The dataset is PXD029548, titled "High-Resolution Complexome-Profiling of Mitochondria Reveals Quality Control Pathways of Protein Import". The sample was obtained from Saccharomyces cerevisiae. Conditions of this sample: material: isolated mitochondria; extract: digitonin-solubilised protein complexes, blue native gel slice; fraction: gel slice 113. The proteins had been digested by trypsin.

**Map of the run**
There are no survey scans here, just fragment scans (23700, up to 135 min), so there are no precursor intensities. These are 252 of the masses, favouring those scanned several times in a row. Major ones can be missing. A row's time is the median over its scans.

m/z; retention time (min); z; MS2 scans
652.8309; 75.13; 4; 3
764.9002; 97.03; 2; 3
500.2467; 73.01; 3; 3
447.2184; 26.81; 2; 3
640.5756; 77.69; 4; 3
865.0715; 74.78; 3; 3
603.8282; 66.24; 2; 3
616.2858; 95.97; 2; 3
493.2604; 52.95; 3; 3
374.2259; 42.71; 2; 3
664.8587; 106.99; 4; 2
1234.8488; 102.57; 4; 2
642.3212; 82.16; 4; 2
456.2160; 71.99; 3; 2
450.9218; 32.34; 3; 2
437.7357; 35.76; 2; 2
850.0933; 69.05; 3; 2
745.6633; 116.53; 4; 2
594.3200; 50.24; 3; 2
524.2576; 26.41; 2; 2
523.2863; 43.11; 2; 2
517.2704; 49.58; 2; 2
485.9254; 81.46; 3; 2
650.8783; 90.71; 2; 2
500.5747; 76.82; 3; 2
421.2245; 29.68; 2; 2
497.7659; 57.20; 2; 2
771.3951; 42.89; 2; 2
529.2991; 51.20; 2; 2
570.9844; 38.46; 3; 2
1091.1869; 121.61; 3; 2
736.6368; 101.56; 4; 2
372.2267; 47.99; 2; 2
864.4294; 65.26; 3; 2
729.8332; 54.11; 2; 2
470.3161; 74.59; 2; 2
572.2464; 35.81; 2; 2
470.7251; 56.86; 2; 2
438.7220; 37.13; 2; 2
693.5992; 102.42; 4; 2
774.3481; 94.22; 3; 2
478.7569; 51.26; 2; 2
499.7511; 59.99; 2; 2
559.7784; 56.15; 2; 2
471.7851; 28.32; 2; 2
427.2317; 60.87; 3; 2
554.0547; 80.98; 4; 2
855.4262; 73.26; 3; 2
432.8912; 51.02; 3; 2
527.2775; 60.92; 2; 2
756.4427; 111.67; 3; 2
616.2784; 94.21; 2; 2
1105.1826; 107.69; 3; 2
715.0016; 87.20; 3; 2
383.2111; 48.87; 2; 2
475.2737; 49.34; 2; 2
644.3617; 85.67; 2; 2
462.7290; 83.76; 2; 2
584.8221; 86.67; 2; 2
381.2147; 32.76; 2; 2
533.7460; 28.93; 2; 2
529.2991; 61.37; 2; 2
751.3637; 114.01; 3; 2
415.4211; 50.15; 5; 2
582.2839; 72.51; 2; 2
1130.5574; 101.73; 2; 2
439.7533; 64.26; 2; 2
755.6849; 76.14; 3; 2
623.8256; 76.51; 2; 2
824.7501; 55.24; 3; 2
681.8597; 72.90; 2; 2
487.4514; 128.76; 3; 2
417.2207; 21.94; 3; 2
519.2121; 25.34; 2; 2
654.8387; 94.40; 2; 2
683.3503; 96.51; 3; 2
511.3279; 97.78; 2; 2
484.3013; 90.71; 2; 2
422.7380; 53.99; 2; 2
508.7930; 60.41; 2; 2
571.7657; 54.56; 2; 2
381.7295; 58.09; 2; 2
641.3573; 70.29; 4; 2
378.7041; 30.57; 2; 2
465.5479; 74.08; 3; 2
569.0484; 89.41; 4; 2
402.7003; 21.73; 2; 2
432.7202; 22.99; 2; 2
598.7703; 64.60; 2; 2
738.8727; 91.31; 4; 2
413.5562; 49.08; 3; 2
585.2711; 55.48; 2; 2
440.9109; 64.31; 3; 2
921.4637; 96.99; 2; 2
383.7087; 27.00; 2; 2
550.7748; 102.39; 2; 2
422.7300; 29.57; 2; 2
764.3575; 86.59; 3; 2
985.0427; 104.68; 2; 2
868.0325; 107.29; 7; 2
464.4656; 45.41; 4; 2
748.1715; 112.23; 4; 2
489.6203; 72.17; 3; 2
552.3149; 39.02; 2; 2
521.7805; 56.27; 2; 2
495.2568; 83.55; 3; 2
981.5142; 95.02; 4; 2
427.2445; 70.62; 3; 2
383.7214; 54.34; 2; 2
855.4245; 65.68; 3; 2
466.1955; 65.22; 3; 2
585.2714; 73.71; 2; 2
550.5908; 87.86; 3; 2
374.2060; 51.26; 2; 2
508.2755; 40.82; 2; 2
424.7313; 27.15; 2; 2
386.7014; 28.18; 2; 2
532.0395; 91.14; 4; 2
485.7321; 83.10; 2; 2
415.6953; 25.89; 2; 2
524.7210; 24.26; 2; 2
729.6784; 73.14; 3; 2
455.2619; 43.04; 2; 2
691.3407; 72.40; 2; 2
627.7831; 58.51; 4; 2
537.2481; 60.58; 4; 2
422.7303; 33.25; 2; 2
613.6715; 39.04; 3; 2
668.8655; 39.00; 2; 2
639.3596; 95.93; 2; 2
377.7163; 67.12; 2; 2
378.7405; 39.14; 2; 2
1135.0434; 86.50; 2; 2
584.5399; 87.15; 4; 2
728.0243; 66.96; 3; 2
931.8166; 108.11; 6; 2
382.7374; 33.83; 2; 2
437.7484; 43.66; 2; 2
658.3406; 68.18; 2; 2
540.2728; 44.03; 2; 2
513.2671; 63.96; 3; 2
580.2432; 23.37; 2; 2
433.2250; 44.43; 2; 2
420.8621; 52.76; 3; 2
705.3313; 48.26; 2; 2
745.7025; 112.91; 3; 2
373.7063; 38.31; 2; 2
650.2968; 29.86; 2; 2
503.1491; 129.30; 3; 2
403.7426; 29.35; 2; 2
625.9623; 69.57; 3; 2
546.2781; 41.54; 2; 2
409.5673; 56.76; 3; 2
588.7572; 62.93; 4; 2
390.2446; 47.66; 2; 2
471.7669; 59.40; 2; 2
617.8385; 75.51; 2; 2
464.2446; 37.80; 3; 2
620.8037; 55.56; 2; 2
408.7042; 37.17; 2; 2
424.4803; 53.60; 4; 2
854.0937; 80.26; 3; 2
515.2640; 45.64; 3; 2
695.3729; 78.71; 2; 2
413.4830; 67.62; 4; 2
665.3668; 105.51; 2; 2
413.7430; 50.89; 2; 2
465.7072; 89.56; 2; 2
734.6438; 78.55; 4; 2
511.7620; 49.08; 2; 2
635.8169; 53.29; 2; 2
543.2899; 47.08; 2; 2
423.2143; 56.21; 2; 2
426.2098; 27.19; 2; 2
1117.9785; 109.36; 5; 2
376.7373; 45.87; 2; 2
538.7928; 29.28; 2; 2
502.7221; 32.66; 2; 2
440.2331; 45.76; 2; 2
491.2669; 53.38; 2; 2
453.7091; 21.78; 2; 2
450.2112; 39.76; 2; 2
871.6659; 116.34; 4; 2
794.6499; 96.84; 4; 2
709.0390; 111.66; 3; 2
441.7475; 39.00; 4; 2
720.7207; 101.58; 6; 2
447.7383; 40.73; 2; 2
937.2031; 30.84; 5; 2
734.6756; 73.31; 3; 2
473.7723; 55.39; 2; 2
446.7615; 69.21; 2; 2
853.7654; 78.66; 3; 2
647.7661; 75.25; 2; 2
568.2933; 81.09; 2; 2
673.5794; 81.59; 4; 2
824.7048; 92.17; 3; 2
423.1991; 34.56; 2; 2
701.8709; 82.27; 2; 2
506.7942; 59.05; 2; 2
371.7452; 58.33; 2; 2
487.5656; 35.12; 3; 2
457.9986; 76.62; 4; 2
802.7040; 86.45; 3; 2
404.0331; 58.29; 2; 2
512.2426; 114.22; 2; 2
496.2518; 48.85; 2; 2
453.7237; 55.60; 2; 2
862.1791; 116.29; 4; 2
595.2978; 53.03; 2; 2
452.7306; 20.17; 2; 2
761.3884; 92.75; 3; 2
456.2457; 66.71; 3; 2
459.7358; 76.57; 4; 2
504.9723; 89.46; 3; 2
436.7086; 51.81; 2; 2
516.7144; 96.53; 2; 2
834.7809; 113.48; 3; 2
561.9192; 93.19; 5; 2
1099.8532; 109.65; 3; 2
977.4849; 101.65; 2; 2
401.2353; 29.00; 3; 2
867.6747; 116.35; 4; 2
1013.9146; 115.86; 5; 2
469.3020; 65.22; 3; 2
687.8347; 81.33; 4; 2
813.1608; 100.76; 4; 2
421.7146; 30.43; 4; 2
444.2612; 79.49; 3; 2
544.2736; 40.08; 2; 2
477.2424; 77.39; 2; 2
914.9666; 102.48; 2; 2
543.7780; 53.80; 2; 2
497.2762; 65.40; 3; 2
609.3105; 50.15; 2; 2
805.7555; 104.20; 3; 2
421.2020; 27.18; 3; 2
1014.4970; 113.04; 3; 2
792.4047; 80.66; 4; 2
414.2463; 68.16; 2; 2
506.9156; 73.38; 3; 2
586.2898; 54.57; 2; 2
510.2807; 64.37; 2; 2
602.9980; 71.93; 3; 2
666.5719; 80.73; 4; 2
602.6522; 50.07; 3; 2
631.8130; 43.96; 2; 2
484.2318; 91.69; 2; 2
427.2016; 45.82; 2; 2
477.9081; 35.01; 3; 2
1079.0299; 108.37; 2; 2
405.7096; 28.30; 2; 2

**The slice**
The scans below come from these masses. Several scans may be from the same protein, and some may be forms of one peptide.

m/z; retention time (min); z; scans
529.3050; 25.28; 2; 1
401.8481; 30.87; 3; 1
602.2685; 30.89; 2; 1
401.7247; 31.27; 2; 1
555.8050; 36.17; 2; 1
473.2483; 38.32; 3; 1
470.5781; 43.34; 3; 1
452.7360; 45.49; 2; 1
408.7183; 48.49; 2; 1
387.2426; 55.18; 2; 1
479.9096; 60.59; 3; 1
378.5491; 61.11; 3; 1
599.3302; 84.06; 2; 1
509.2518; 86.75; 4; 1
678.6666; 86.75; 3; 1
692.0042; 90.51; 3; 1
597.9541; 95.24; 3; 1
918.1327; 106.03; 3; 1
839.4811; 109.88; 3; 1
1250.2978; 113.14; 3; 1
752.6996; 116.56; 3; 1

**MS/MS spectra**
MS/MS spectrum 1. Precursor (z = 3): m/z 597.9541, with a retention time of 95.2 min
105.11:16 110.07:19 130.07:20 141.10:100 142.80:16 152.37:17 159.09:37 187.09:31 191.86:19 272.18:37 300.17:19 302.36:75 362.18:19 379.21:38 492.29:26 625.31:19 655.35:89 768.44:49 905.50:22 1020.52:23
Assignment: LWNENDDHLYIFGR
Confidence: 0.99
What each peak is: 110.07 (immonium H), 159.09 (immonium W), 272.18 (a2), 300.17 (b2), 362.18 (y3-NH3), 379.21 (y3), 492.29 (y4), 655.35 (y5), 768.44 (y6), 905.50 (y7), 1020.52 (y8)

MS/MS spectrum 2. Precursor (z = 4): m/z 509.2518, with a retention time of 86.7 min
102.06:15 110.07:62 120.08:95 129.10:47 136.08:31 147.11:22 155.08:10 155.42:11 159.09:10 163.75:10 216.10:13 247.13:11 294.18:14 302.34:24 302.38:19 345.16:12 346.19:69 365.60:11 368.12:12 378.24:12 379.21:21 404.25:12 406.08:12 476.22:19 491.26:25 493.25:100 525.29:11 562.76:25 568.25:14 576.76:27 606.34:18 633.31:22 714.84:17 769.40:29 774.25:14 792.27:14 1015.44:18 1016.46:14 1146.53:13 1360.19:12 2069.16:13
Assignment: KLWNENDDHLYIFGRN
Confidence: 0.90
What each peak is: 102.06 (immonium E), 110.07 (immonium H), 120.08 (immonium F), 136.08 (immonium Y), 159.09 (immonium W), 247.13 (y4^2), 346.19 (y3), 476.22 (y4-NH3), 493.25 (y4), 525.29 (b4-NH3), 576.76 (b9^2), 606.34 (y5), 633.31 (b10^2), 714.84 (b11^2), 769.40 (y6), 1015.44 (b8)

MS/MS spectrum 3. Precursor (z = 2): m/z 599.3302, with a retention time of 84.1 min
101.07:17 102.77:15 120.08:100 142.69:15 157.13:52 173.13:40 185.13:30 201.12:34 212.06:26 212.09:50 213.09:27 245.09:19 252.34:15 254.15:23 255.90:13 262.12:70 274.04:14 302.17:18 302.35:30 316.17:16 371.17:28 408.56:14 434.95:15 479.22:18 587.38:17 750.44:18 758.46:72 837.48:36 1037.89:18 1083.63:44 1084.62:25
Assignment: FNVSYVEVIK
Confidence: 0.90
What each peak is: 120.08 (immonium F), 245.09 (b2-NH3), 262.12 (b2), 479.22 (internal SYVE), 587.38 (y5), 750.44 (y6), 837.48 (y7)

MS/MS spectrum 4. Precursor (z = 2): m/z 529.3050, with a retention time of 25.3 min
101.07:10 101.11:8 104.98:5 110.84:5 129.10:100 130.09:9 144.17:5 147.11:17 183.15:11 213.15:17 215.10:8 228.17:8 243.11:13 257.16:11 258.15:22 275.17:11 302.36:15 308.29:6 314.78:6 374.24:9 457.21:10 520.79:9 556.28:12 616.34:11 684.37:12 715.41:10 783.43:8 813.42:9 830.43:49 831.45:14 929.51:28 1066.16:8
Assignment: KVDVNQVQK
Confidence: 0.99
What each peak is: 101.07 (immonium Q), 101.11 (a1), 129.10 (y1-H2O), 130.09 (y1-NH3), 147.11 (y1), 215.10 (internal VD), 228.17 (b2), 243.11 (internal NQ), 257.16 (y2-H2O), 258.15 (y2-NH3), 275.17 (y2), 374.24 (y3), 457.21 (internal DVNQ), 520.79 (p-NH3^2), 616.34 (y5), 684.37 (b6), 715.41 (y6), 783.43 (b7), 813.42 (y7-NH3), 830.43 (y7), 929.51 (y8)

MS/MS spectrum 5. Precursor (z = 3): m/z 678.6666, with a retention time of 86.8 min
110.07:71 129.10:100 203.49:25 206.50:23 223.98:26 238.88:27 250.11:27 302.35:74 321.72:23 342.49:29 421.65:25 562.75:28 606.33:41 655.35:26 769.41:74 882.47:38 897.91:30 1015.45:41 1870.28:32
Same neutral mass as scan 2, at another charge and at about the same time. The peaks in common include scan 2's b8, y5 and y6.
Assignment: KLWNENDDHLYIFGRN
Confidence: 0.90
What each peak is: 110.07 (immonium H), 606.33 (y5), 769.41 (y6), 882.47 (y7), 1015.45 (b8)

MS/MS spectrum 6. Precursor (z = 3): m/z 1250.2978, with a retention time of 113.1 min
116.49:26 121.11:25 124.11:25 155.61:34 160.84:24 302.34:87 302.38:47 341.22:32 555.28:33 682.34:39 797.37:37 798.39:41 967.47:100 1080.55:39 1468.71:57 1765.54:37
Assignment: NLLPGSDSQLISIPTNLESTSIIC[Carbamidomethyl]DLGLDVFC[Carbamidomethyl]TR
Confidence: 0.60
What each peak is: 341.22 (b3), 555.28 (internal PTNLE), 682.34 (y5), 797.37 (y6), 967.47 (y8), 1080.55 (y9), 1468.71 (y12)

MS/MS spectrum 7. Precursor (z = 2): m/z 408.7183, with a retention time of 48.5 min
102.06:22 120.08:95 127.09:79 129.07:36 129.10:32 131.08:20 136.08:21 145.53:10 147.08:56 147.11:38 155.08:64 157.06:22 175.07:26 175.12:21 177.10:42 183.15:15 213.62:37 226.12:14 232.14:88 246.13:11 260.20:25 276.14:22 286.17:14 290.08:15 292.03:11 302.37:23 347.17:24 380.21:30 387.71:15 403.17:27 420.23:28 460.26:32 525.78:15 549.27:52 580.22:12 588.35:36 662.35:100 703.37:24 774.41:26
Assignment: GPLEC[Carbamidomethyl]IK
Confidence: 0.99
What each peak is: 102.06 (immonium E), 127.09 (a2), 129.10 (y1-H2O), 147.11 (y1), 155.08 (b2), 260.20 (y2), 380.21 (y6^2), 403.17 (internal LEC[Carbamidomethyl]), 420.23 (y3), 549.27 (y4), 662.35 (y5)

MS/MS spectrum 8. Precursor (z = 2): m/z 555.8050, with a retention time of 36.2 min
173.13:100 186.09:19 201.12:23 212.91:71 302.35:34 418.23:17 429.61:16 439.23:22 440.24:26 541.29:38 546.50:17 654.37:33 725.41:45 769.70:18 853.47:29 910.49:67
Assignment: SIGQAITHQR
Confidence: 0.99
What each peak is: 173.13 (a2), 186.09 (internal GQ), 201.12 (b2), 418.23 (y7-H2O^2), 439.23 (b5-H2O), 440.24 (y3), 541.29 (y4), 654.37 (y5), 725.41 (y6), 853.47 (y7), 910.49 (y8)

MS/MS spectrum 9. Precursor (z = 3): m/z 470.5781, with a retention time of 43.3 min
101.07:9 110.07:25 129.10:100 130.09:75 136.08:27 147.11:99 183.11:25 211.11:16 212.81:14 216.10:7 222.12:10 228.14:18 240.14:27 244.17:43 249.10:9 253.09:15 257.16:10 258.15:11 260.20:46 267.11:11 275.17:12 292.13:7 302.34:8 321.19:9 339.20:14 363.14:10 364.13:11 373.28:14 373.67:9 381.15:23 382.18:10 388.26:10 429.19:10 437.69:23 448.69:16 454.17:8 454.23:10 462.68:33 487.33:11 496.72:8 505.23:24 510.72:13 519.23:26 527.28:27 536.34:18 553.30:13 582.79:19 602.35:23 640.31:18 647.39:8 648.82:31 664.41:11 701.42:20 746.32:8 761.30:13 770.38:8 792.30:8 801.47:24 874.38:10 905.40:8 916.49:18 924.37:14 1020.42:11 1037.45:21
Assignment: LNEHDHQYLIK
Confidence: 0.99
What each peak is: 101.07 (immonium Q), 110.07 (immonium H), 129.10 (y1-H2O), 130.09 (y1-NH3), 136.08 (immonium Y), 147.11 (y1), 211.11 (b2-NH3), 228.14 (b2), 249.10 (internal EH-H2O), 253.09 (internal HD), 260.20 (y2), 267.11 (internal EH), 292.13 (internal QY), 363.14 (internal NEH-H2O), 373.28 (y3), 373.67 (b6^2), 381.15 (internal NEH), 429.19 (b7-NH3^2), 437.69 (b7^2), 510.72 (b8-NH3^2), 519.23 (b8^2), 527.28 (y8^2), 536.34 (y4), 582.79 (y9-H2O^2), 640.31 (y10-NH3^2), 647.39 (y5-NH3), 648.82 (y10^2), 664.41 (y5), 746.32 (b6), 801.47 (y6), 874.38 (b7), 916.49 (y7), 1020.42 (b8-NH3), 1037.45 (b8)

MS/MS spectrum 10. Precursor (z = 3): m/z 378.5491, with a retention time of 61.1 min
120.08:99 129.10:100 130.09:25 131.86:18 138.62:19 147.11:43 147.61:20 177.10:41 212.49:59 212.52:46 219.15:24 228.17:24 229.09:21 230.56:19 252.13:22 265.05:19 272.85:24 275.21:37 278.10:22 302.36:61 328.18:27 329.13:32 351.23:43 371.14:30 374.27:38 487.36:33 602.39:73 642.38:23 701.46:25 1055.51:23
Assignment: NNGFVDLVKK
Confidence: 0.99
What each peak is: 120.08 (immonium F), 129.10 (y1-H2O), 130.09 (y1-NH3), 147.11 (y1), 228.17 (internal VK), 229.09 (b2), 275.21 (y2), 351.23 (y6^2), 374.27 (y3), 487.36 (y4), 602.39 (y5), 701.46 (y6)

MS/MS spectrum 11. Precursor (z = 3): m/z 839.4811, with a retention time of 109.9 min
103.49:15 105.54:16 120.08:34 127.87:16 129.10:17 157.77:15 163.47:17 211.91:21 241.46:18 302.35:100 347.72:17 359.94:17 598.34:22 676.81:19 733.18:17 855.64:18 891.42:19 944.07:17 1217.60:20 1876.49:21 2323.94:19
Assignment: no peptide assigned

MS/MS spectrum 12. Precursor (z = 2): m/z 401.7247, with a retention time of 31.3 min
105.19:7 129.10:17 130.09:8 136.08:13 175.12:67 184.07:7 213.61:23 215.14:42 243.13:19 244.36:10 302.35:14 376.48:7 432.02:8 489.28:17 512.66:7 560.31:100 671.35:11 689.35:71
Assignment: IEASNIR
Confidence: 0.99
What each peak is: 175.12 (y1), 215.14 (a2), 243.13 (b2), 489.28 (y4), 560.31 (y5), 671.35 (y6-H2O), 689.35 (y6)

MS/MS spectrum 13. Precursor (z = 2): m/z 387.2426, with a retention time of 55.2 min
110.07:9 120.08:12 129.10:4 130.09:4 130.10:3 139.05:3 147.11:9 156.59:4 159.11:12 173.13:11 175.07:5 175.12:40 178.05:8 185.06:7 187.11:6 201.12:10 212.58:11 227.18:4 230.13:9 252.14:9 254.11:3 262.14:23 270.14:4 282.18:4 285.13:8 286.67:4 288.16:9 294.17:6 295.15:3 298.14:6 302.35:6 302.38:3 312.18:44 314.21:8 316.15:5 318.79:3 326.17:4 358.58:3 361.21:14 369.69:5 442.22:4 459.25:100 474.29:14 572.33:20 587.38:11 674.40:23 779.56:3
Assignment: VSLLVDK
Confidence: 0.99
What each peak is: 129.10 (y1-H2O), 130.09 (y1-NH3), 147.11 (y1), 159.11 (a2), 187.11 (b2), 262.14 (y2), 282.18 (b3-H2O), 314.21 (internal SLL), 361.21 (y3), 474.29 (y4), 587.38 (y5), 674.40 (y6)

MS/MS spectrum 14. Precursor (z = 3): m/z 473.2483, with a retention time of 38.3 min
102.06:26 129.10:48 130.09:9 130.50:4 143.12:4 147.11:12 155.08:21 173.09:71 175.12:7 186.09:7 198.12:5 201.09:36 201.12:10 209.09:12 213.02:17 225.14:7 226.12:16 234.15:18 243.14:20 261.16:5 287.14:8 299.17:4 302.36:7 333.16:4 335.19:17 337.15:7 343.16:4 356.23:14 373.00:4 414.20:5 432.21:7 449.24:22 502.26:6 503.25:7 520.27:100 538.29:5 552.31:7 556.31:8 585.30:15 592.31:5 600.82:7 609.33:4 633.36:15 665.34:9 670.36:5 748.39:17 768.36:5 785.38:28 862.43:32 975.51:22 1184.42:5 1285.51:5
Assignment: AENKINDIANTSK
Confidence: 0.99
What each peak is: 102.06 (immonium E), 129.10 (y1-H2O), 130.09 (y1-NH3), 147.11 (y1), 173.09 (a2), 186.09 (internal AN), 201.09 (b2), 234.15 (y2), 243.14 (internal NK), 287.14 (a3), 299.17 (internal IAN), 335.19 (y3), 343.16 (internal IND), 356.23 (internal NKI), 414.20 (internal NDIA), 432.21 (y4-NH3), 449.24 (y4), 502.26 (y5-H2O), 503.25 (y5-NH3), 520.27 (y5), 552.31 (y10^2), 556.31 (b5), 600.82 (y11-NH3^2), 609.33 (y11^2), 633.36 (y6), 665.34 (y12-NH3^2), 670.36 (b6), 748.39 (y7), 768.36 (b7-NH3), 785.38 (b7), 862.43 (y8), 975.51 (y9)

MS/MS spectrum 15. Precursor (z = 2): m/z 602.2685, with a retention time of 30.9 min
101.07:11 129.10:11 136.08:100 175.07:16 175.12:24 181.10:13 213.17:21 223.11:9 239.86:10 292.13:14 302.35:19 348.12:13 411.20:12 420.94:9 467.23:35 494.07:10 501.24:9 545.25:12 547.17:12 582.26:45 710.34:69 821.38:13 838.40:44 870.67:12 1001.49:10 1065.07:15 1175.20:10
Assignment: DSYQKDYER
Confidence: 0.99
What each peak is: 101.07 (immonium Q), 136.08 (immonium Y), 175.07 (a2), 175.12 (y1), 292.13 (internal YQ), 348.12 (b3-H2O), 411.20 (y6-NH3^2), 467.23 (y3), 501.24 (y7^2), 582.26 (y4), 710.34 (y5), 821.38 (y6-NH3), 838.40 (y6), 1001.49 (y7)

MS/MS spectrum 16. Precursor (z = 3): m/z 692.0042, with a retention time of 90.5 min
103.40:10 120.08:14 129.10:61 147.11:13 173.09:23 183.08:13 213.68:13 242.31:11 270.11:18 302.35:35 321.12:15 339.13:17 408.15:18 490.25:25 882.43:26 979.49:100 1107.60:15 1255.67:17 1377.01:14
Assignment: EASSSVQMFKPPEFSQFK
Confidence: 0.60
What each peak is: 120.08 (immonium F), 129.10 (y1-H2O), 147.11 (y1), 173.09 (a2), 183.08 (b2-H2O), 270.11 (b3-H2O), 490.25 (y8^2), 882.43 (y7), 979.49 (y8), 1107.60 (y9)

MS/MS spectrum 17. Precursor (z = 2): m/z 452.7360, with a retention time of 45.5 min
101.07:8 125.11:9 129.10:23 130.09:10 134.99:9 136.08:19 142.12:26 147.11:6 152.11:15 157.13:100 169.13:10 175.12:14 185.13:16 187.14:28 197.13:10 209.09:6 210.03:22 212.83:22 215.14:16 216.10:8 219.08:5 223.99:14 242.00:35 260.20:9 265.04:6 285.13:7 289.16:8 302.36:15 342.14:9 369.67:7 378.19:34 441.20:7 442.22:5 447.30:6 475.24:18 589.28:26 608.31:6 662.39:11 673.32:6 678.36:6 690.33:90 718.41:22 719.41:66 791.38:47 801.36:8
Assignment: LTTNWNR
Confidence: 0.99
What each peak is: 175.12 (y1), 187.14 (a2), 197.13 (b2-H2O), 215.14 (b2), 289.16 (y2), 475.24 (y3), 589.28 (y4), 690.33 (y5), 791.38 (y6)

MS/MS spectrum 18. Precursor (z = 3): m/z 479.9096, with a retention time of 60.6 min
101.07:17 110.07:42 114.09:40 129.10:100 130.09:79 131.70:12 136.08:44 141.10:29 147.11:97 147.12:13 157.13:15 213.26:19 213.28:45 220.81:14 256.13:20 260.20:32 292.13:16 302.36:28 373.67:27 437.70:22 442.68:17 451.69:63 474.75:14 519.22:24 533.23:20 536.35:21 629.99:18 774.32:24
Against scan 9, the neutral mass is about 27.99 Da heavier. Recurring here: that scan's y1, y2 and y4. Moved by the same mass, divided by the ion's charge: that scan's b2 to 256.13, b6 to 774.32, b7^2 to 451.69, b8^2 to 533.23.
Assignment: [Formyl]-LNEHDHQYLIK
Confidence: 0.85
What each peak is: 101.07 (immonium Q), 110.07 (immonium H), 114.09 (a1), 129.10 (y1-H2O), 130.09 (y1-NH3), 136.08 (immonium Y), 147.11 (y1), 256.13 (b2), 260.20 (y2), 292.13 (internal QY), 442.68 (b7-H2O^2), 451.69 (b7^2), 533.23 (b8^2), 536.35 (y4), 774.32 (b6)

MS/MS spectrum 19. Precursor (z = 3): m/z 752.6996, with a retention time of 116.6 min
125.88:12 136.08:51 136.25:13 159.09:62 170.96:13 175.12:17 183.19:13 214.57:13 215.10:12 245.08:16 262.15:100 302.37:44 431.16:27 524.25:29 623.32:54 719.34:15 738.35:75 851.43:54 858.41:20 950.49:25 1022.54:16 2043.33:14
Assignment: DEWLTNVVDYAVLDVFDSR
Confidence: 0.99
What each peak is: 136.08 (immonium Y), 159.09 (immonium W), 175.12 (y1), 215.10 (internal VD), 245.08 (b2), 262.15 (y2), 431.16 (b3), 524.25 (y4), 623.32 (y5), 738.35 (y6), 851.43 (y7), 858.41 (b7), 950.49 (y8)

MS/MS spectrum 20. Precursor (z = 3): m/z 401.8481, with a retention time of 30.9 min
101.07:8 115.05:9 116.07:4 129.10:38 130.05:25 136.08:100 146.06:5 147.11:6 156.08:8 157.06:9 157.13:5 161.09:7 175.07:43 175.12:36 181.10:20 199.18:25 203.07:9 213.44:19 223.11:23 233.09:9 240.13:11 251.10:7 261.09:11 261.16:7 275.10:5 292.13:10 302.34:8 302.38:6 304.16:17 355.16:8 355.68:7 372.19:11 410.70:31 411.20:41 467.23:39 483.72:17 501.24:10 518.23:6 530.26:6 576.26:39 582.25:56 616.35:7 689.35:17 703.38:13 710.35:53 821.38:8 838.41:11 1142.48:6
Same neutral mass as scan 15, in a different charge state and at about the same time. The peaks in common include scan 15's y1, y3, y4, y5, y6 and y7^2.
Assignment: DSYQKDYER
Confidence: 0.99
What each peak is: 101.07 (immonium Q), 136.08 (immonium Y), 175.07 (a2), 175.12 (y1), 203.07 (b2), 223.11 (internal SY-CO), 233.09 (internal SY-H2O), 251.10 (internal SY), 292.13 (internal YQ), 304.16 (y2), 355.68 (y5^2), 372.19 (internal QKD), 410.70 (y6-H2O^2), 411.20 (y6-NH3^2), 467.23 (y3), 501.24 (y7^2), 582.25 (y4), 710.35 (y5), 821.38 (y6-NH3), 838.41 (y6)

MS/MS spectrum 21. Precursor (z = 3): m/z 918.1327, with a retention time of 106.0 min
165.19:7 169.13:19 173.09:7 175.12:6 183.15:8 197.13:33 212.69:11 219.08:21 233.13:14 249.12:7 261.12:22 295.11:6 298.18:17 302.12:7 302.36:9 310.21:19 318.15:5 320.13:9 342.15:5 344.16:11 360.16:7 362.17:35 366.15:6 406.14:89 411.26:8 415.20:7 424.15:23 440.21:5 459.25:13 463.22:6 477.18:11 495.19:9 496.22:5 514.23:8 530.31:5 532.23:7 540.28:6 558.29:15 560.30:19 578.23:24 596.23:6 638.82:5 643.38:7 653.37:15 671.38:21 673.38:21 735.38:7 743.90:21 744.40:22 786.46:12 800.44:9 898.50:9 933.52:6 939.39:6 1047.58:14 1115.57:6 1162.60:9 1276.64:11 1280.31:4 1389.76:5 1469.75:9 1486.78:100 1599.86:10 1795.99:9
Assignment: EFM[Oxidation]ATPYTPVIPINDNFIITHFR
Confidence: 0.99
What each peak is: 169.13 (internal PV-CO), 173.09 (internal AT), 175.12 (y1), 197.13 (internal PV), 219.08 (internal M[Oxidation]A), 233.13 (internal PY-CO), 249.12 (a2), 261.12 (internal PY), 295.11 (internal FM[Oxidation]), 298.18 (internal TPV), 302.12 (internal M[Oxidation]AT-H2O), 310.21 (internal PVI), 320.13 (internal M[Oxidation]AT), 344.16 (internal TPY-H2O), 360.16 (b3-CH4SO), 362.17 (internal TPY), 366.15 (internal FM[Oxidation]A), 406.14 (b3-H2O), 411.26 (internal TPVI), 424.15 (b3), 440.21 (internal PIND), 459.25 (y3), 463.22 (internal TPYT), 477.18 (b4-H2O), 495.19 (b4), 558.29 (internal PYTPV), 560.30 (y4), 578.23 (b5-H2O), 596.23 (b5), 638.82 (y10^2), 671.38 (internal PYTPVI), 673.38 (y5), 735.38 (y12-NH3^2), 743.90 (y12^2), 744.40 (y12^2 13C), 786.46 (y6), 800.44 (y13^2), 898.50 (y15^2), 933.52 (y7), 939.39 (b8-H2O), 1047.58 (y8), 1162.60 (y9), 1276.64 (y10), 1469.75 (y12-NH3), 1486.78 (y12), 1599.86 (y13), 1795.99 (y15)

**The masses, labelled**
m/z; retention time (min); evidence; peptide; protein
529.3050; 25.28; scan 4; KVDVNQVQK; AIM39
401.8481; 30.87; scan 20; DSYQKDYER; TIM18
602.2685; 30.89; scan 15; DSYQKDYER; TIM18
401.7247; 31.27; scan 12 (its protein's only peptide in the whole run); IEASNIR; AIM23 (rests on one peptide)
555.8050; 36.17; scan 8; SIGQAITHQR; AIM39
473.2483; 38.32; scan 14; AENKINDIANTSK; TIM18
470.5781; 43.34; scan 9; LNEHDHQYLIK; EMC1
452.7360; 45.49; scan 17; LTTNWNR; EMC1
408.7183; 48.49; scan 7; GPLEC[Carbamidomethyl]IK; YMC1
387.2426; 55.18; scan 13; VSLLVDK; NYV1
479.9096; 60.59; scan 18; [Formyl]-LNEHDHQYLIK; EMC1
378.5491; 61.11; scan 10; NNGFVDLVKK; TIM18
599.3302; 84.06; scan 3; FNVSYVEVIK; NYV1
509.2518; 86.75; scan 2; KLWNENDDHLYIFGRN; TIM18
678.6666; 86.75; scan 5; KLWNENDDHLYIFGRN; TIM18
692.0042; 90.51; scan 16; EASSSVQMFKPPEFSQFK (uncertain); TIM18, if the peptide is right
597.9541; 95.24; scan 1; LWNENDDHLYIFGR; TIM18
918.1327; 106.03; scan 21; EFM[Oxidation]ATPYTPVIPINDNFIITHFR; EMC1
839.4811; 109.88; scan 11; not assigned; -
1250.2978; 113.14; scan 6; NLLPGSDSQLISIPTNLESTSIIC[Carbamidomethyl]DLGLDVFC[Carbamidomethyl]TR (uncertain); EMC1, if the peptide is right
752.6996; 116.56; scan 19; DEWLTNVVDYAVLDVFDSR; EMC1

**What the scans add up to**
- Scans 1, 2, 5, 10, 14, 15 and 20: 5 peptides of Mitochondrial import inner membrane translocase subunit TIM18 (TIM18, Q08749). These scans cover residues 44-56, 75-83 and 168-192 of its 192 residues. Scan 16 may belong here too.
- Scans 3 and 13: 2 peptides of Vacuolar v-SNARE NYV1 (NYV1, Q12255). These scans cover residues 4-13 and 196-202 of its 253 residues.
- Scans 4 and 8: 2 peptides of Altered inheritance of mitochondria protein 39, mitochondrial (AIM39, Q08223). These scans cover residues 141-150 and 205-213 of its 395 residues.
- Scans 9, 17, 18, 19 and 21: 4 peptides of ER membrane protein complex subunit 1 (EMC1, P25574). These scans cover residues 213-231, 256-262, 385-395 and 655-677 of its 760 residues. Scan 6 may belong here too.